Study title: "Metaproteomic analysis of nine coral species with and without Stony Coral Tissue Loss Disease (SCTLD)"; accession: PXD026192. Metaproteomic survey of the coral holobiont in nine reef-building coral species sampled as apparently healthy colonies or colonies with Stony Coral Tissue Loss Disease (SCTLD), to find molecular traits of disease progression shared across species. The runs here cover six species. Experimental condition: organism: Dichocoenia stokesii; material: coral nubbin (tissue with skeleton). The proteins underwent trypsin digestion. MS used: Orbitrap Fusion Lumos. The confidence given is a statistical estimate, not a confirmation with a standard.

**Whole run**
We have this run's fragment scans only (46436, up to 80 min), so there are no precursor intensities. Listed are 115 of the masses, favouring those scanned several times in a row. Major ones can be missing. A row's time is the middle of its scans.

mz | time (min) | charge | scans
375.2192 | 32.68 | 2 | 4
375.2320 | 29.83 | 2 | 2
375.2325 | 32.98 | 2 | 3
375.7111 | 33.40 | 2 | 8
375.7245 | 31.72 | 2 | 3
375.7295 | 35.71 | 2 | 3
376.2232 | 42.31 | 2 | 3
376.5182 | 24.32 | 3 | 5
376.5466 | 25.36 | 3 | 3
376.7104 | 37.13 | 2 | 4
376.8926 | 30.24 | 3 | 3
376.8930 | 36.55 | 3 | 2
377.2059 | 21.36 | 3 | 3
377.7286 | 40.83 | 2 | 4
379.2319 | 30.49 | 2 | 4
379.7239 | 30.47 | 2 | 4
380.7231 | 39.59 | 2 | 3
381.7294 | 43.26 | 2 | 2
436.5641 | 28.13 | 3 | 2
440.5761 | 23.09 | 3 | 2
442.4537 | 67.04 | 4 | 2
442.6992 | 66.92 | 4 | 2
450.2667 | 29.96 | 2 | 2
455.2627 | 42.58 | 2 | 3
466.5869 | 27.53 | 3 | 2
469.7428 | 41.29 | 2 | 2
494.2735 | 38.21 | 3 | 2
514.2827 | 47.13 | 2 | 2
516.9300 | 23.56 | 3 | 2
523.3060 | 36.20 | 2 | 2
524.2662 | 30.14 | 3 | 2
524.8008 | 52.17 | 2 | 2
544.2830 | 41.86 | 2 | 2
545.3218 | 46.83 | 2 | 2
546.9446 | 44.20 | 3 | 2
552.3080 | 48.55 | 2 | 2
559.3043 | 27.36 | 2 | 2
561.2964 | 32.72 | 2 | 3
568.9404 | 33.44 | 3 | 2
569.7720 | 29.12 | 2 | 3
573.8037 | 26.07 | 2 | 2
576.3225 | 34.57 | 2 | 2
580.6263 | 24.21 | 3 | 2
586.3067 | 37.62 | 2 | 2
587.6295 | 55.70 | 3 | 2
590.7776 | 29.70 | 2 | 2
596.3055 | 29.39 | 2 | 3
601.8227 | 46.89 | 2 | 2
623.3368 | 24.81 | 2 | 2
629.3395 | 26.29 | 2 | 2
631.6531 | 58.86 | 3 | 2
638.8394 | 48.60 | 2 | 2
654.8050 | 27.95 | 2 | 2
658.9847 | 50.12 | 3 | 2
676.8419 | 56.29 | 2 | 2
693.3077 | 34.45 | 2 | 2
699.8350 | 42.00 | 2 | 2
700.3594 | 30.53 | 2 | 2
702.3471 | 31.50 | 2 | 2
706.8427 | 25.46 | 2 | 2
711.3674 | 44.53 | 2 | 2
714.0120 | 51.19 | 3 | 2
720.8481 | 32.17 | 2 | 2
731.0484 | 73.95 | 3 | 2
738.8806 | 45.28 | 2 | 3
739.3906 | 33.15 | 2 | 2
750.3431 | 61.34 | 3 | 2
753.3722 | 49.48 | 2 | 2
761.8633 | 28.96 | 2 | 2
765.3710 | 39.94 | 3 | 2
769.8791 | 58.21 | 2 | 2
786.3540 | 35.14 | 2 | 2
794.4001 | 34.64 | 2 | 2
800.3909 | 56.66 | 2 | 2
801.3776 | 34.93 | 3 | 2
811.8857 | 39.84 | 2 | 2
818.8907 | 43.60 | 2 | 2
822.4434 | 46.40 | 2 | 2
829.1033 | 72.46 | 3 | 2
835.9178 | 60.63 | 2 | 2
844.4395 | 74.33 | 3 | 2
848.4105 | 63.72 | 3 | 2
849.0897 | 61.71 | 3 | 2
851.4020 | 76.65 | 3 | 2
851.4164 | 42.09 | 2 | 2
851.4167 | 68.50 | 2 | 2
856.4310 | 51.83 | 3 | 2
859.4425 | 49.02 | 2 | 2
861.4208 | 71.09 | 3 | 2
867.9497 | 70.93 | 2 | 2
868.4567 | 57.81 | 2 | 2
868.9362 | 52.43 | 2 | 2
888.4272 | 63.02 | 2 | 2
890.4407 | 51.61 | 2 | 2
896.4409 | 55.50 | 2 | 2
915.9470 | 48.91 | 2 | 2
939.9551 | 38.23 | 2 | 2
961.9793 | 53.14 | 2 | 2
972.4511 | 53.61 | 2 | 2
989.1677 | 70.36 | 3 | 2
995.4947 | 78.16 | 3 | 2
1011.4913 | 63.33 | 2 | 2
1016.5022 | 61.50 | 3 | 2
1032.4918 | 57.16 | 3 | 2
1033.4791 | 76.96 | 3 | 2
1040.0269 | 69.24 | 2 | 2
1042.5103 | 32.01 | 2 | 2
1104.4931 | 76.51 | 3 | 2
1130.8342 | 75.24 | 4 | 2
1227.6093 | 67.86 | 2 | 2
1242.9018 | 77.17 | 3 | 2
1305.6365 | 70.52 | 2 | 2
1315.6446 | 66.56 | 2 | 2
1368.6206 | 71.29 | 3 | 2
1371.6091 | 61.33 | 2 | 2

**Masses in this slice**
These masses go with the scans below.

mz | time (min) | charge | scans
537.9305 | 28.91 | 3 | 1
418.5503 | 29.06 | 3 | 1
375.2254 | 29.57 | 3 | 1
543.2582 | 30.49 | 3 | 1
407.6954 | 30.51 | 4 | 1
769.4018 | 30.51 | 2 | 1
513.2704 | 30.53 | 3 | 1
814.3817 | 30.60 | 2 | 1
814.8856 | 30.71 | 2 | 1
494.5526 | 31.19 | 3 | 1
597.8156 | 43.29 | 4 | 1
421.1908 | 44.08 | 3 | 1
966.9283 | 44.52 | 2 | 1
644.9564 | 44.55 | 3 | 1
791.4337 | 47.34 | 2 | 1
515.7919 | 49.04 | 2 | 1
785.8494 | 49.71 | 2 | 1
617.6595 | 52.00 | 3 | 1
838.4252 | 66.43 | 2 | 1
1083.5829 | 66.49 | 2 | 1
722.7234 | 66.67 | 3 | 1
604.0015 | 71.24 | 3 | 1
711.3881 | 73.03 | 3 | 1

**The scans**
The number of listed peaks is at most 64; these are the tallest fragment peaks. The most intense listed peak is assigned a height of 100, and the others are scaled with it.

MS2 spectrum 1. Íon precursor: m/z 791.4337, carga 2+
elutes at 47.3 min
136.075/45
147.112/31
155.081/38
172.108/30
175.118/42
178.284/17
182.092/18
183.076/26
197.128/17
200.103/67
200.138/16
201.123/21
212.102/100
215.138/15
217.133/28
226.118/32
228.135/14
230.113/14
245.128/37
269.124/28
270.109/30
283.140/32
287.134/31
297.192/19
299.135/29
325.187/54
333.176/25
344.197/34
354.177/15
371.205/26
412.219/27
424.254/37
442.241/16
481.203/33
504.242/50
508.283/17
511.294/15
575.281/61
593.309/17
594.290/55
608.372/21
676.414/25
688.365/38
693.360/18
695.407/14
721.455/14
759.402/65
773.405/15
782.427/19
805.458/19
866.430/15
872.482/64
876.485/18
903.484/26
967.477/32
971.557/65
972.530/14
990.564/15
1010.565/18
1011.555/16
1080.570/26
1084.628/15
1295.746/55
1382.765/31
Assignments:
172.108	a2
182.092	b2-H2O
183.076	b2-NH3
200.103	b2
200.138	int KA
212.102	int PN
228.135	int NI
269.124	b3-H2O
270.109	b3-NH3
287.134	b3
299.135	int SPN
325.187	int PNI
333.176	y3
371.205	y8-H2O²⁺
412.219	int SPNI
424.254	int PNIV
481.203	b5-NH3
504.242	y5
575.281	y6
593.309	b6-H2O
594.290	b6-NH3
688.365	y7
693.360	b7-NH3
759.402	y8
782.427	precursor-H2O²⁺
805.458	b8-H2O
872.482	y9
876.485	b9-H2O
971.557	y10
990.564	b10-NH3
1084.628	y11
1295.746	y13
1382.765	y14
Assignment: QASPNIVIALAGNKAD
Match confidence: confident

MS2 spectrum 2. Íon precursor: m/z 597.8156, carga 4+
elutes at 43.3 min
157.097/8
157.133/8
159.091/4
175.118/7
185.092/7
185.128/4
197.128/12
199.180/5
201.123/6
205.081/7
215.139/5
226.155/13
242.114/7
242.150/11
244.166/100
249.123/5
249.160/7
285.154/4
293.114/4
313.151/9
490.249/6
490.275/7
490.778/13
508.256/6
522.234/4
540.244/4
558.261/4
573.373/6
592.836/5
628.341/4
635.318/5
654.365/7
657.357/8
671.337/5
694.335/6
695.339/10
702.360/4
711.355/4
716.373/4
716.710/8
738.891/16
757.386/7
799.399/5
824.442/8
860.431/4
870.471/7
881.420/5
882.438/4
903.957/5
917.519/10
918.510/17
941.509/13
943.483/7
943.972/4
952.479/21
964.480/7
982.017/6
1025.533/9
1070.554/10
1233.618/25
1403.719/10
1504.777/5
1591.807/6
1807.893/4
Assignments:
226.155	y2-H2O
242.114	int PSG
242.150	b3
244.166	y2
313.151	int PSGA
592.836	y10²⁺
657.357	y11²⁺
716.373	y20³⁺
716.710	y20³⁺ iso1
738.891	y12²⁺
799.399	b10
982.017	y18²⁺
1025.533	y19²⁺
Assignment: AAVPSGASTGIYEALELRDKDPK
Match confidence: fairly confident

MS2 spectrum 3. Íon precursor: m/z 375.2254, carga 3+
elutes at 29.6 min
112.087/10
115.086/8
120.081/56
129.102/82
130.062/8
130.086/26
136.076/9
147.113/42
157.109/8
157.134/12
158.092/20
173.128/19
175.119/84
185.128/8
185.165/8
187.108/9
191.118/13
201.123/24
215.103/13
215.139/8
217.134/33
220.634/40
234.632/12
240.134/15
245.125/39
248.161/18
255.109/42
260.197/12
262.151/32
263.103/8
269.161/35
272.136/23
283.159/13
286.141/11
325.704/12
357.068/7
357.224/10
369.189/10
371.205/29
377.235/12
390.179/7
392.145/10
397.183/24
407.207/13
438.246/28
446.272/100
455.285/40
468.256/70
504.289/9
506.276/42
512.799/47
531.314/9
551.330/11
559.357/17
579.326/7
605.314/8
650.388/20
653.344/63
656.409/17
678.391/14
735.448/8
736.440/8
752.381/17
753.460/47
Assignments:
112.087	Imm-R-NH3
157.109	y1-H2O
157.134	int LA-CO
158.092	y1-NH3
173.128	int LS-CO
175.119	y1
185.128	int LA
187.108	a2
201.123	int LS
215.103	b2
234.632	b4²⁺
245.125	y2-NH3
262.151	y2
272.136	int N[Deamidated]R
283.159	b5²⁺
357.224	y3-H2O
369.189	int N[Deamidated]RP
371.205	b3
377.235	y7²⁺
446.272	y4
455.285	y8²⁺
468.256	b4
504.289	y9-NH3²⁺
512.799	y9²⁺
559.357	y5
656.409	y6
678.391	b6
735.448	y7-H2O
736.440	y7-NH3
753.460	y7
Assignment: VN[Deamidated]RPPLALSR
Match confidence: confident

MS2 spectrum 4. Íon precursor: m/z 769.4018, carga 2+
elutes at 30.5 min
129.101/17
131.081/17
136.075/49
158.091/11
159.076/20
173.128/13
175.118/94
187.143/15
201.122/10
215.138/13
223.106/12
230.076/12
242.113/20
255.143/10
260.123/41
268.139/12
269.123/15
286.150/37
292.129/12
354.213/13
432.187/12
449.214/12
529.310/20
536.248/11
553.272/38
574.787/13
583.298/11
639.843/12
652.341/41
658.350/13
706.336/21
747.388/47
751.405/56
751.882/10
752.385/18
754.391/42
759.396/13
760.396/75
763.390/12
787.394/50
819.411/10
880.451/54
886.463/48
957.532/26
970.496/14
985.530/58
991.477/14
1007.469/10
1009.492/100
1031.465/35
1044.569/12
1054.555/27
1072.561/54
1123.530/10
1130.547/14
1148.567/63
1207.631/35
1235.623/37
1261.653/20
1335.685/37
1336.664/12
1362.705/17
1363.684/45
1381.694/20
Assignments:
131.081	a2
136.075	Imm-Y
158.091	y1-NH3
159.076	b2
175.118	y1
187.143	int TL-CO
215.138	int TL
242.113	b3-H2O
260.123	b3
286.150	y2-NH3
292.129	int YQ
449.214	y3-NH3
529.310	b5
536.248	y4-NH3
553.272	y4
574.787	y9-NH3²⁺
583.298	y9²⁺
639.843	y10²⁺
652.341	y5
658.350	b6
751.405	y6
759.396	a7
760.396	precursor-H2O²⁺
787.394	b7
880.451	y7
886.463	b8
957.532	a9
985.530	b9
991.477	y8-H2O
1009.492	y8
1044.569	a10
1054.555	b10-H2O
1072.561	b10
1148.567	y9-NH3
1207.631	a11
1235.623	b11
1261.653	y10-NH3
1335.685	a12
1362.705	y11-NH3
1363.684	b12
Assignment: SATLREEVVSYQR
Match confidence: confident

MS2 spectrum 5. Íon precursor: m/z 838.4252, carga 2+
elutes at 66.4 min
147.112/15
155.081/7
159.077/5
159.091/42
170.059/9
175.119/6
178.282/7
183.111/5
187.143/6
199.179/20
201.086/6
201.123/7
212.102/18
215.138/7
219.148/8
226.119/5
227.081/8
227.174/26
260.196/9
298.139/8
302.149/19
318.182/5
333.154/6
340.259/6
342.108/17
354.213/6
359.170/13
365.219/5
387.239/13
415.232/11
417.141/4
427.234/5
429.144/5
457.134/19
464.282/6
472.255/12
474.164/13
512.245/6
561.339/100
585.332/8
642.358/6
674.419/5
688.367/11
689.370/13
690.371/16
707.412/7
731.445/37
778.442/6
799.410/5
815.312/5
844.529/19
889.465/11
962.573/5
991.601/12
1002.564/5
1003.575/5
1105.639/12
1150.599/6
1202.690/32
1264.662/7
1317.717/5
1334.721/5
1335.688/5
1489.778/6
Assignments:
147.112	y1
155.081	int PG
159.091	Imm-W
212.102	int PN
260.196	y2
302.149	int PGF
318.182	int FLG
359.170	int PNF
415.232	int LPGF
464.282	y4
472.255	int PNFL
474.164	b4
561.339	y5
642.358	int PNFLGL
674.419	y6
731.445	y7
815.312	b7-NH3
844.529	y8
991.601	y9
1105.639	y10
1202.690	y11
1317.717	y12
1489.778	y14
Assignment: WGDDPNFLGLPGFIK
Match confidence: confident

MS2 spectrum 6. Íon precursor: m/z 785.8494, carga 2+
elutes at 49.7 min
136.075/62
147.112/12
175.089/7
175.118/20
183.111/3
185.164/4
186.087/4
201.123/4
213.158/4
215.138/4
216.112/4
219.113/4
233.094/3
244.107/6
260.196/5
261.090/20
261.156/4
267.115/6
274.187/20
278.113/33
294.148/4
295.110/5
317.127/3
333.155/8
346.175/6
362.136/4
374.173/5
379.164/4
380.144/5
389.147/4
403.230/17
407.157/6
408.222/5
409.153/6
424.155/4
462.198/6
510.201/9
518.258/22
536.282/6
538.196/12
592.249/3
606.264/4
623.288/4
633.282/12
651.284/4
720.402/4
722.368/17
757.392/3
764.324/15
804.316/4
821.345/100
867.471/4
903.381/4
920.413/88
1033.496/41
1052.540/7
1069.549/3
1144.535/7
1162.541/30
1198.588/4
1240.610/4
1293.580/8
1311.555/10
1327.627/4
Assignments:
136.075	Imm-Y
175.118	y1
185.164	int IV-CO
213.158	int IV
233.094	int ME-CO
261.090	int ME
267.115	int YM-CO
274.187	y2
278.113	b3
295.110	int YM
374.173	int MEI
403.230	y3
409.153	b4
424.155	int YME
510.201	a5
518.258	y4
538.196	b5
623.288	a6
633.282	y5
651.284	b6
764.324	y6
804.316	y7-NH3
821.345	y7
903.381	y8-NH3
920.413	y8
1033.496	y9
1144.535	y10-H2O
1162.541	y10
1293.580	y11
Assignment: GGYMEIVGMDDEVR
Match confidence: confident

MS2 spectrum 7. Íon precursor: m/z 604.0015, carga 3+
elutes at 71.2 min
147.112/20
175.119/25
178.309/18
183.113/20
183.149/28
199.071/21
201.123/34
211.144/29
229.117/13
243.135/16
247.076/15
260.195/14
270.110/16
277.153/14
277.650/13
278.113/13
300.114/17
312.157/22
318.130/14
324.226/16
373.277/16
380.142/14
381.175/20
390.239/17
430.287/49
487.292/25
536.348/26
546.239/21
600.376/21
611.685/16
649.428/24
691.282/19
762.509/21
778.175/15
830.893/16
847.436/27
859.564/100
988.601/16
Assignments:
147.112	y1
183.149	int PL-CO
201.123	a2
211.144	int PL
229.117	b2
260.195	y2
277.153	int YL
312.157	b3-H2O
318.130	int TSQ[Deamidated]
324.226	int PLL
373.277	y3
380.142	int SQ[Deamidated]Y
390.239	int LLY
430.287	y7²⁺
487.292	int PLLY
536.348	y4
546.239	b5
600.376	int PLLYL
649.428	y5
691.282	b6-H2O
762.509	y6
859.564	y7
988.601	y8
Assignment: EVTSQ[Deamidated]YLEPLLYLLK
Match confidence: fairly confident

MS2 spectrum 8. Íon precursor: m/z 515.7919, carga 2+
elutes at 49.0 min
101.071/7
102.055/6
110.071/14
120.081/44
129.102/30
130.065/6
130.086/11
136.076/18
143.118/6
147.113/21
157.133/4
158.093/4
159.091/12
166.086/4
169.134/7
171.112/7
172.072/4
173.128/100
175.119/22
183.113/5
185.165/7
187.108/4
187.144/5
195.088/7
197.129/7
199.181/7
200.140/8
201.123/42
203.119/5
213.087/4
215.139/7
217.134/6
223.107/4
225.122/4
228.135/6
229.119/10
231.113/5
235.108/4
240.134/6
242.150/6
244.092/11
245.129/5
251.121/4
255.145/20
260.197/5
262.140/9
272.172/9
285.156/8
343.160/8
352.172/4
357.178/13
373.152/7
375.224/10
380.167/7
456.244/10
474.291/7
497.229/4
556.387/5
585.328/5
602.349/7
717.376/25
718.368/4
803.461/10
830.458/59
Assignments:
101.071	Imm-Q
129.102	y1-H2O
130.086	y1-NH3
147.113	y1
173.128	a2
183.113	b2-H2O
200.140	int QV-CO
201.123	b2
228.135	int QV
229.119	int ID
244.092	int DQ
262.140	y2
343.160	int DQV
357.178	int IDQ
375.224	y3
456.244	int IDQV
474.291	y4
585.328	y5-NH3
602.349	y5
717.376	y6
830.458	y7
Assignment: SIIDQVLDK
Match confidence: confident

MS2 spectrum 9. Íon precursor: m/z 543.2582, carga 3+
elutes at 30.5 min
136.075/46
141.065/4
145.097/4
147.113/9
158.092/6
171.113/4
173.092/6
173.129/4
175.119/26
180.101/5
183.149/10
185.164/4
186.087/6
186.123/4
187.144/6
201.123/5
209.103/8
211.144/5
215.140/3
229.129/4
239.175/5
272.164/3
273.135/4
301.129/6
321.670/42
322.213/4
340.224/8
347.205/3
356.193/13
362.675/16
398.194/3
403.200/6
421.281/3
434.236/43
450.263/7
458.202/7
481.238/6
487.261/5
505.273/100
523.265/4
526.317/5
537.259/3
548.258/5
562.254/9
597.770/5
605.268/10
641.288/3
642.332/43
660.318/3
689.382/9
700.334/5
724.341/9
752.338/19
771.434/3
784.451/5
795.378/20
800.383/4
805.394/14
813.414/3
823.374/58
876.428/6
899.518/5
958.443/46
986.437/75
Assignments:
136.075	Imm-Y
145.097	int TA-CO
158.092	y1-NH3
173.092	int TA
175.119	y1
209.103	int HA
229.129	y2-NH3
273.135	int YH-CO
301.129	int YH
321.670	y6²⁺
347.205	y3
403.200	y7²⁺
434.236	y4
458.202	b4
481.238	y12³⁺
487.261	y5-H2O
505.273	y5
537.259	precursor-H2O³⁺
562.254	b9²⁺
597.770	b10²⁺
605.268	b5
641.288	b11²⁺
642.332	y6
724.341	a6
752.338	b6
795.378	a7
805.394	y7
823.374	b7
876.428	y8
958.443	a8
986.437	b8
Assignment: ADRDFFAYHASTAR
Match confidence: confident

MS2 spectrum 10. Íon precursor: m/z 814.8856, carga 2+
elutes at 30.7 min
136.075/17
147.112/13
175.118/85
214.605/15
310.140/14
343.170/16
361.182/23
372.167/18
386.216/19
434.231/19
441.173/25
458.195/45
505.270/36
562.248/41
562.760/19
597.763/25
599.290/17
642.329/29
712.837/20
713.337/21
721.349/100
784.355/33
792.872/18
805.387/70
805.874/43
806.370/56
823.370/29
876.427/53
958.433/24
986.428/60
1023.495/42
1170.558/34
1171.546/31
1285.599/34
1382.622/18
Assignments:
136.075	Imm-Y
175.118	y1
343.170	b3
372.167	int AYH
434.231	y4
441.173	b4-NH3
458.195	b4
505.270	y5
562.248	b9²⁺
597.763	b10²⁺
642.329	y6
712.837	y12-NH3²⁺
713.337	y12-NH3²⁺ iso1
721.349	y12²⁺
805.387	y7
805.874	precursor-NH3²⁺
806.370	precursor-NH3²⁺ iso1
823.370	b7
876.427	y8
958.433	a8
986.428	b8
1023.495	y9
1170.558	y10
1285.599	y11
1382.622	b12
Assignment: ADRDFFAYHASTAR isolated at M+1
Match confidence: confident

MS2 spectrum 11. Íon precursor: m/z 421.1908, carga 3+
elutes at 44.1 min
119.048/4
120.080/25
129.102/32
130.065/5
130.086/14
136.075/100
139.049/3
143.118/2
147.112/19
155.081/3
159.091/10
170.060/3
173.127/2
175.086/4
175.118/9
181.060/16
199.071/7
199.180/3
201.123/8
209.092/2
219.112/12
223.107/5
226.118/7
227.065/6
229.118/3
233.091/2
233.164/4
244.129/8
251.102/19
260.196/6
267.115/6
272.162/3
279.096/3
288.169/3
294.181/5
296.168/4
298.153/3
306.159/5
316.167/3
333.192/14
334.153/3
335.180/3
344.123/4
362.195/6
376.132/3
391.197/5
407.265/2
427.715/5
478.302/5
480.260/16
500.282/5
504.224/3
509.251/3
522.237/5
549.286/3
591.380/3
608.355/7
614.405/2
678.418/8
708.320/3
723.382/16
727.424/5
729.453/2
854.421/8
Assignments:
120.080	Imm-F
129.102	y1-H2O
130.086	y1-NH3
136.075	Imm-Y
147.112	y1
159.091	Imm-W
227.065	b2-H2O
244.129	int DK
296.168	y4-NH3²⁺
306.159	int FW-CO
316.167	y2-NH3
333.192	y2
334.153	int FW
362.195	y5²⁺
391.197	int DKF
427.715	y6²⁺
480.260	y3
509.251	y7²⁺
522.237	int MDKF
608.355	y4
723.382	y5
854.421	y6
Assignment: DEYMDKFWK
Match confidence: confident

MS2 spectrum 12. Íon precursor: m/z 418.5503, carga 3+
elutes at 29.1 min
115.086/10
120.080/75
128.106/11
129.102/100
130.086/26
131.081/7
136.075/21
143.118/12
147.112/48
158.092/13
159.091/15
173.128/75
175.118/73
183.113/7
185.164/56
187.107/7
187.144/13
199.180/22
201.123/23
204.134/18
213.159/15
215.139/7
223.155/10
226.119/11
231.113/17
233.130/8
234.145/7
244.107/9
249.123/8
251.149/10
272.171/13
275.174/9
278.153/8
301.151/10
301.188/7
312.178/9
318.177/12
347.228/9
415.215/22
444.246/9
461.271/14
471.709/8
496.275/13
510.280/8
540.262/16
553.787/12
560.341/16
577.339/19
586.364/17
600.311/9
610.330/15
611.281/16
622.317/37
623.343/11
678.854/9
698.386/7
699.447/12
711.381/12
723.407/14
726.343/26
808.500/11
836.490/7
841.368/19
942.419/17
Assignments:
158.092	y1-NH3
159.091	Imm-W
175.118	y1
185.164	a2
213.159	b2
312.178	y2
471.709	y7²⁺
540.262	y4
726.343	y5
841.368	y6
942.419	y7
Assignment: VIVTDWNNHR
Match confidence: confident

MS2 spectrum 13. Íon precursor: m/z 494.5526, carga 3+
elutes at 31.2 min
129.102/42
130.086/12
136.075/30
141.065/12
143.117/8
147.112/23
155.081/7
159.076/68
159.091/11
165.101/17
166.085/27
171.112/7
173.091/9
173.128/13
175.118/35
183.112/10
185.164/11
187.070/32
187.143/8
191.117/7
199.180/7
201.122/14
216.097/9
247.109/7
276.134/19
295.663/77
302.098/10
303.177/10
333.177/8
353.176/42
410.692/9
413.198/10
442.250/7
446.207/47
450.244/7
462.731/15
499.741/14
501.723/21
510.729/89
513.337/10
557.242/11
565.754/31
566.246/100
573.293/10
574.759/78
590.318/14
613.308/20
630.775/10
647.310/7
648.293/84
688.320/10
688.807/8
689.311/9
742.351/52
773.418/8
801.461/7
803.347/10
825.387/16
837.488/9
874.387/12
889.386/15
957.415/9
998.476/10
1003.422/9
Assignments:
159.076	a2
175.118	y1
187.070	b2
276.134	int FQ
295.663	y4²⁺
302.098	int ADD
303.177	y2
353.176	y5²⁺
410.692	y6²⁺
442.250	y3-NH3
446.207	y7²⁺
501.723	y8-H2O²⁺
510.729	y8²⁺
565.754	y9-H2O²⁺
566.246	y9-NH3²⁺
573.293	y4-NH3
574.759	y9²⁺
590.318	y4
648.293	y10²⁺
688.320	y5-NH3
803.347	y6-NH3
874.387	y7-NH3
1003.422	y8-NH3
Assignment: DAFQEADDMRQR
Match confidence: confident

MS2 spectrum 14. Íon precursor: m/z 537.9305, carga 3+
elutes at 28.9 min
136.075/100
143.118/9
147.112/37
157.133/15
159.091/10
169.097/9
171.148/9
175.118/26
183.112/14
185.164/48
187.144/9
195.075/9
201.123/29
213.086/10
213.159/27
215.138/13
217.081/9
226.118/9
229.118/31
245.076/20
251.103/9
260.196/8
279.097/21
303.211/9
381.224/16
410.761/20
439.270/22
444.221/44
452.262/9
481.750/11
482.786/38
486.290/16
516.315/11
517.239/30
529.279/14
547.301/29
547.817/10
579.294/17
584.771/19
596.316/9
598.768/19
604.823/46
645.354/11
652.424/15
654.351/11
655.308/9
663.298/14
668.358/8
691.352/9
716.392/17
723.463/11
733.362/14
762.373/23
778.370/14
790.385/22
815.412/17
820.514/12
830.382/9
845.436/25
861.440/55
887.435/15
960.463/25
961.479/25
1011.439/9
Assignments:
136.075	Imm-Y
147.112	y1
213.086	a2
226.118	int GPA
303.211	y2
410.761	y7²⁺
439.270	y8²⁺
482.786	y9²⁺
547.301	y10²⁺
596.316	y11-NH3²⁺
604.823	y11²⁺
652.424	y5
723.463	y6
820.514	y7
Assignment: [Gln->pyro-Glu]-QEYDESGPAIVHRK
Match confidence: confident
Apparently also in the isolation window: LDEAEANALK, 2+, precursor 537.28. Ions: b2 229.118, y2 260.196, y5 516.315, y6 645.354, y7 716.392, y8 845.436, y9 960.463

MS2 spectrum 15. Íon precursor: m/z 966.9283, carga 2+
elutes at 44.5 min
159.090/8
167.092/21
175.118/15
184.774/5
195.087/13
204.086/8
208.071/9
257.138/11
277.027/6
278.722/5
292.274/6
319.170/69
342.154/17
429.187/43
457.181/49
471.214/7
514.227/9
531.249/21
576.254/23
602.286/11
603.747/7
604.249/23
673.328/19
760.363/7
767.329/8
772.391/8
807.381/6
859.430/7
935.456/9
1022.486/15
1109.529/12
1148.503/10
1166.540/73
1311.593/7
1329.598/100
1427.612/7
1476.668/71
Assignments:
167.092	int GH-CO
175.118	y1
195.087	int GH
319.170	y3
342.154	int FGH
429.187	a4
457.181	b4
514.227	y5-NH3
531.249	y5
576.254	a5
602.286	y6
604.249	b5
673.328	y7
772.391	y8
935.456	y9
1022.486	y10
1166.540	y12
1311.593	y13-H2O
1329.598	y13
1476.668	y14
Assignment: DFGHFYGSSYVAAPDGSR
Match confidence: confident

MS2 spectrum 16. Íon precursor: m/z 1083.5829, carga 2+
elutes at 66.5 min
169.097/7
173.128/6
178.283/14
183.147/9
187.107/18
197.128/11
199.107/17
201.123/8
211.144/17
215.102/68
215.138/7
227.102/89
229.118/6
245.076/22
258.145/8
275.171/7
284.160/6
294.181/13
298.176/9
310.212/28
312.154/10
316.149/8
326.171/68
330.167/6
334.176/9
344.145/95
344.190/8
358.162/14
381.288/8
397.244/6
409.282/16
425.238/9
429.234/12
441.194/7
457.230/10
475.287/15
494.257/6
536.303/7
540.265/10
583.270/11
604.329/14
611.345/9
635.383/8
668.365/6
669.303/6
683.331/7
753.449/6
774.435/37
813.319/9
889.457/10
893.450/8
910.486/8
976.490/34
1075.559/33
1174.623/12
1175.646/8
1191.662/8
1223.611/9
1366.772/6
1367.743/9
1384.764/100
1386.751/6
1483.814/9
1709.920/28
Assignments:
173.128	int SL-CO
183.147	int IP-CO
187.107	a2
197.128	int VP
199.107	int PE-CO
201.123	int SL
211.144	int IP
215.102	b2
227.102	int PE
229.118	int EV
245.076	int DE
258.145	y2-NH3
275.171	y2
310.212	int VPL
312.154	int IES-H2O
316.149	a3
326.171	int PEV
330.167	int IES
344.145	b3
358.162	int DEI
409.282	int VPLV
429.234	a4
457.230	b4
475.287	y4
536.303	int PEVPL
604.329	y5
683.331	b6
774.435	y7
889.457	y8
976.490	y9
1075.559	y10
1174.623	y11
1367.743	y13-NH3
1384.764	y13
1709.920	y16
Assignment: VDEIPEVPLVVSDGIESLQK
Match confidence: confident

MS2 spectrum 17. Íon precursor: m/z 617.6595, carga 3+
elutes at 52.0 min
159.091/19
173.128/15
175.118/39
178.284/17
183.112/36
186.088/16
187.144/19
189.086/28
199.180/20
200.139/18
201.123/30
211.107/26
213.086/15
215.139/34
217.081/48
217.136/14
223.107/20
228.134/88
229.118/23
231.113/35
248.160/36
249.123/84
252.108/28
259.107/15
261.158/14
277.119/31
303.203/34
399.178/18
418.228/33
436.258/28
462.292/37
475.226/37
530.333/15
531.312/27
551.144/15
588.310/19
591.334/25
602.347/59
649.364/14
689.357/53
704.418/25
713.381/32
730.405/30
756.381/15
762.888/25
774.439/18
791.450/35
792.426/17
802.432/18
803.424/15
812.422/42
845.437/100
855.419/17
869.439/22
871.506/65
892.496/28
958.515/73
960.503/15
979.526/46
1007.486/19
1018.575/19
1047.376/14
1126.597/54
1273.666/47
Assignments: none
Assignment: none found

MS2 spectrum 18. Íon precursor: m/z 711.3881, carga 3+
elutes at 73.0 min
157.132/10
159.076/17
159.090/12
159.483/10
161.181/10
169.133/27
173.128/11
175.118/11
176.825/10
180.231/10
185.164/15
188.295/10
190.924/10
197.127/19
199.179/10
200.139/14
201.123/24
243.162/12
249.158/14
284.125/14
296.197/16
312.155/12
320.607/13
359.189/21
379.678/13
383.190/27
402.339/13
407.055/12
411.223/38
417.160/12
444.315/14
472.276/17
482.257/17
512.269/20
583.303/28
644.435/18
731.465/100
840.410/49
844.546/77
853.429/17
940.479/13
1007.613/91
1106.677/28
Assignments:
159.076	a2
169.133	int PV-CO
173.128	int IS-CO
197.127	int PV
201.123	int IS
284.125	b3
296.197	int PVV
359.189	int SSLA
383.190	b4
411.223	int PVVD
417.160	int DTAE
444.315	y4
482.257	b5
512.269	int PVVDT
583.303	int PVVDTA
644.435	y6
731.465	y7
844.546	y8
1007.613	y9
1106.677	y10
Assignment: DAPVVDTAEQVYISSLALLK
Match confidence: fairly confident

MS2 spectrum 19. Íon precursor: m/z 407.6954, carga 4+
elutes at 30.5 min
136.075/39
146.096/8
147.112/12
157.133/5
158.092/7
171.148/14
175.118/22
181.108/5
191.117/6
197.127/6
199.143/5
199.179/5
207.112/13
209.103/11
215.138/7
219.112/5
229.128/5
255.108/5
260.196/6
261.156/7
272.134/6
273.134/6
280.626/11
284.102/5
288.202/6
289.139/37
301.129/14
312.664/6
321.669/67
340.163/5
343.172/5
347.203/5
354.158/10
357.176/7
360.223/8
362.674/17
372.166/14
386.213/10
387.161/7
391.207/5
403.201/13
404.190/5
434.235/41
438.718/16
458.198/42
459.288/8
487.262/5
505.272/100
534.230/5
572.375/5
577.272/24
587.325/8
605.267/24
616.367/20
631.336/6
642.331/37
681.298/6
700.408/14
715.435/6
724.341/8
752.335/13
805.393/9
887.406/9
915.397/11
Same neutral mass as scan 9, in a different charge state and at about the same time. The peaks in common include that scan's y1, y3, y4, y5, y6, y6²⁺, y7 and y7²⁺.
Assignments:
136.075	Imm-Y
158.092	y1-NH3
175.118	y1
181.108	int HA-CO
191.117	int FA-CO
209.103	int HA
219.112	int FA
229.128	y2-NH3
272.134	int DR
273.134	int YH-CO
301.129	int YH
312.664	y6-H2O²⁺
321.669	y6²⁺
343.172	b3
347.203	y3
372.166	int AYH
387.161	int DRD
403.201	y7²⁺
434.235	y4
438.718	y8²⁺
458.198	b4
487.262	y5-H2O
505.272	y5
534.230	int DRDF
577.272	y10-NH3²⁺
605.267	b5
642.331	y6
724.341	a6
752.335	b6
805.393	y7
Assignment: ADRDFFAYHASTAR
Match confidence: confident

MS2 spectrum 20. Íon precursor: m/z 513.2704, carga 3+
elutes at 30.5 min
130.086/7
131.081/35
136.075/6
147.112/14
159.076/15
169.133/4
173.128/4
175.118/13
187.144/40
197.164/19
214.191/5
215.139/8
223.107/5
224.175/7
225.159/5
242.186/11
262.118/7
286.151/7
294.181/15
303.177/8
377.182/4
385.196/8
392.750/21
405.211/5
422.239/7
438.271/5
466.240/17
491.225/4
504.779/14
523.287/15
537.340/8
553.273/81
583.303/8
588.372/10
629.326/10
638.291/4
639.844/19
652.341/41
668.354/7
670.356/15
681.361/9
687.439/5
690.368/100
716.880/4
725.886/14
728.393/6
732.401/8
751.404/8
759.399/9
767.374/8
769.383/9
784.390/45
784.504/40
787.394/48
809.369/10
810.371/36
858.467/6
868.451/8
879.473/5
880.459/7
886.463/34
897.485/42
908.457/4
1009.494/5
The same neutral mass as scan 4, at another charge and at about the same time. Recurring here: scan 4's y1, y4, y5, y6, y7, y8, y9²⁺ and y10²⁺.
Assignments:
131.081	a2
136.075	Imm-Y
159.076	b2
175.118	y1
187.144	int TL-CO
215.139	int TL
286.151	y2-NH3
303.177	y2
385.196	b7-H2O²⁺
466.240	y3
553.273	y4
583.303	y9²⁺
639.844	y10²⁺
652.341	y5
681.361	y11-H2O²⁺
690.368	y11²⁺
716.880	y12-H2O²⁺
725.886	y12²⁺
751.404	y6
759.399	a7
769.383	b7-H2O
787.394	b7
858.467	a8
868.451	b8-H2O
880.459	y7
886.463	b8
1009.494	y8
Assignment: SATLREEVVSYQR
Match confidence: confident

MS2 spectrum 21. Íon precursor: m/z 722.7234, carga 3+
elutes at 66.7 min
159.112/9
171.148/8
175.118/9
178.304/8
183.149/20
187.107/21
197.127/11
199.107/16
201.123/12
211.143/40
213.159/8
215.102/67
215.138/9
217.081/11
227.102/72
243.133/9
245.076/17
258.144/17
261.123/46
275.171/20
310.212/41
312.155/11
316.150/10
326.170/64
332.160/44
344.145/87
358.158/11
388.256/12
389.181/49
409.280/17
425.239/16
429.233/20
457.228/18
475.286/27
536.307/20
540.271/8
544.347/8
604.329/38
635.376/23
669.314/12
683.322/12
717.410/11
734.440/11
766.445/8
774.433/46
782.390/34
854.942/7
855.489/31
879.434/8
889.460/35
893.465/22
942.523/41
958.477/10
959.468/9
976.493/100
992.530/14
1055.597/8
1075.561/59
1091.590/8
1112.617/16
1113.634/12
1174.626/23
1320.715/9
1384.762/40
The same neutral mass as scan 16, in a different charge state and at about the same time. Recurring here: scan 16's y4, y5, y7, y8, y9, y10, y11 and y13.
Assignments:
183.149	int IP-CO
187.107	a2
197.127	int VP
199.107	int PE-CO
201.123	int SL
211.143	int IP
213.159	int LV
215.102	b2
215.138	int EI-CO
217.081	int ES
227.102	int PE
243.133	int EI
245.076	int DE
258.144	y2-NH3
275.171	y2
310.212	int VPL
316.150	a3
326.170	int PEV
344.145	b3
358.158	int DEI
388.256	y3
409.280	int VPLV
429.233	a4
457.228	b4
475.286	y4
536.307	int PEVPL
604.329	y5
635.376	int PEVPLV
683.322	b6
717.410	y6
774.433	y7
782.390	b7
889.460	y8
958.477	y9-H2O
959.468	y9-NH3
976.493	y9
992.530	b9
1075.561	y10
1091.590	b10
1174.626	y11
1384.762	y13
Assignment: VDEIPEVPLVVSDGIESLQK
Match confidence: confident

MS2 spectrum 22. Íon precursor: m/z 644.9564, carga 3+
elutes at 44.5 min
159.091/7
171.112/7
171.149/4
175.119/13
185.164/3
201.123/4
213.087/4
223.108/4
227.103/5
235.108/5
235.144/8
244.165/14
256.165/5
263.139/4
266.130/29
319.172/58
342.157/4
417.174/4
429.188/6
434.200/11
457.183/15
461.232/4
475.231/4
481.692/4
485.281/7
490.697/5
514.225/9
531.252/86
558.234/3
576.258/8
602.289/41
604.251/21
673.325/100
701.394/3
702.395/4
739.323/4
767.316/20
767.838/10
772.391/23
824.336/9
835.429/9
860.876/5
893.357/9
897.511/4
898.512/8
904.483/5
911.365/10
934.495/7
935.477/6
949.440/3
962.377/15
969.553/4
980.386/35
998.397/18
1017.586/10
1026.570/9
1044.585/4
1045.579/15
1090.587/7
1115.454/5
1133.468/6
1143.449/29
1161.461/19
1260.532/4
The same neutral mass as scan 15, in a different charge state and at about the same time. Shared peaks include that scan's b4, b5, y1, y3, y5, y6, y7 and y8.
Assignments:
171.112	int VA
175.119	y1
213.087	int PD
235.108	a2
235.144	int YV-CO
263.139	int YV
266.130	y5²⁺
319.172	y3
342.157	int FGH
417.174	y4-NH3
429.188	a4
434.200	y4
457.183	b4
490.697	b9-H2O²⁺
514.225	y5-NH3
531.252	y5
576.258	a5
602.289	y6
604.251	b5
673.325	y7
739.323	a6
767.316	b6
772.391	y8
824.336	b7
893.357	b8-H2O
911.365	b8
980.386	b9-H2O
998.397	b9
1133.468	a10
1143.449	b10-H2O
1161.461	b10
1260.532	b11
Assignment: DFGHFYGSSYVAAPDGSR
Match confidence: confident

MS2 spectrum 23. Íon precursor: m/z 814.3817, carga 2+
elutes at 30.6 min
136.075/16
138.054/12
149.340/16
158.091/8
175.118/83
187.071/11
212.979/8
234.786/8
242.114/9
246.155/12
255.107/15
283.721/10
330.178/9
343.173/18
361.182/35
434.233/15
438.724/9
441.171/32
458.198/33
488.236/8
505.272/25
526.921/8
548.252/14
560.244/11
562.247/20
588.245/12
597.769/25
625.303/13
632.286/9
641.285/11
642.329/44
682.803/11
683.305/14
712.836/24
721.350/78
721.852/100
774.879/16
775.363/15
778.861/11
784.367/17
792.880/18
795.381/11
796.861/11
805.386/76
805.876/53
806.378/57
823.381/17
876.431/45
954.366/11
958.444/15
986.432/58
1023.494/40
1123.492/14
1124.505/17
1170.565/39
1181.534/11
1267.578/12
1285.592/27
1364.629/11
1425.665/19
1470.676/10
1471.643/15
The same neutral mass as scan 19, in a different charge state and at about the same time. The peaks in common include scan 19's b3, b4, y1, y4, y5, y6, y7 and y8²⁺.
Assignments:
136.075	Imm-Y
158.091	y1-NH3
175.118	y1
187.071	b2
246.155	y2
330.178	y3-NH3
343.173	b3
434.233	y4
438.724	y8²⁺
441.171	b4-NH3
458.198	b4
505.272	y5
562.247	b9²⁺
588.245	b5-NH3
597.769	b10²⁺
625.303	y6-NH3
632.286	b11-H2O²⁺
641.285	b11²⁺
642.329	y6
682.803	b12-H2O²⁺
683.305	b12-H2O²⁺ iso1
712.836	y12-NH3²⁺
721.350	y12²⁺
721.852	y12²⁺ iso1
778.861	y13²⁺
805.386	y7
805.876	precursor-NH3²⁺
806.378	precursor-NH3²⁺ iso1
876.431	y8
958.444	a8
986.432	b8
1023.494	y9
1123.492	b9
1124.505	b9 iso1
1170.565	y10
1267.578	y11-H2O
1285.592	y11
Assignment: ADRDFFAYHASTAR
Match confidence: confident

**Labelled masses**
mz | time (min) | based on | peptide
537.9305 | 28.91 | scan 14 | [Gln->pyro-Glu]-QEYDESGPAIVHRK
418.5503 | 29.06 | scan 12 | VIVTDWNNHR
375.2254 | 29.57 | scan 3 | VN[Deamidated]RPPLALSR
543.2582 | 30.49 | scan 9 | ADRDFFAYHASTAR
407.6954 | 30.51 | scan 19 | ADRDFFAYHASTAR
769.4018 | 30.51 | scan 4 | SATLREEVVSYQR
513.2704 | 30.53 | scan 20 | SATLREEVVSYQR
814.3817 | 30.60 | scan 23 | ADRDFFAYHASTAR
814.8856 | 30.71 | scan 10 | ADRDFFAYHASTAR isolated at M+1
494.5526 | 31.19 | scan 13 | DAFQEADDMRQR
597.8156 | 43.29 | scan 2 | AAVPSGASTGIYEALELRDKDPK
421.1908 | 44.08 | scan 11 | DEYMDKFWK
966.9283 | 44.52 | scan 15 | DFGHFYGSSYVAAPDGSR
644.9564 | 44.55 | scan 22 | DFGHFYGSSYVAAPDGSR
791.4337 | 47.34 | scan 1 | QASPNIVIALAGNKAD
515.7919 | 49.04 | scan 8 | SIIDQVLDK
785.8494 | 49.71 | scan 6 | GGYMEIVGMDDEVR
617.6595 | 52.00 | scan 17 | unknown
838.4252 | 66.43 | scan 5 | WGDDPNFLGLPGFIK
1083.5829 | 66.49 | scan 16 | VDEIPEVPLVVSDGIESLQK
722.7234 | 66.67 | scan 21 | VDEIPEVPLVVSDGIESLQK
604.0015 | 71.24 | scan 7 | EVTSQ[Deamidated]YLEPLLYLLK
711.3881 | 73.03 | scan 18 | DAPVVDTAEQVYISSLALLK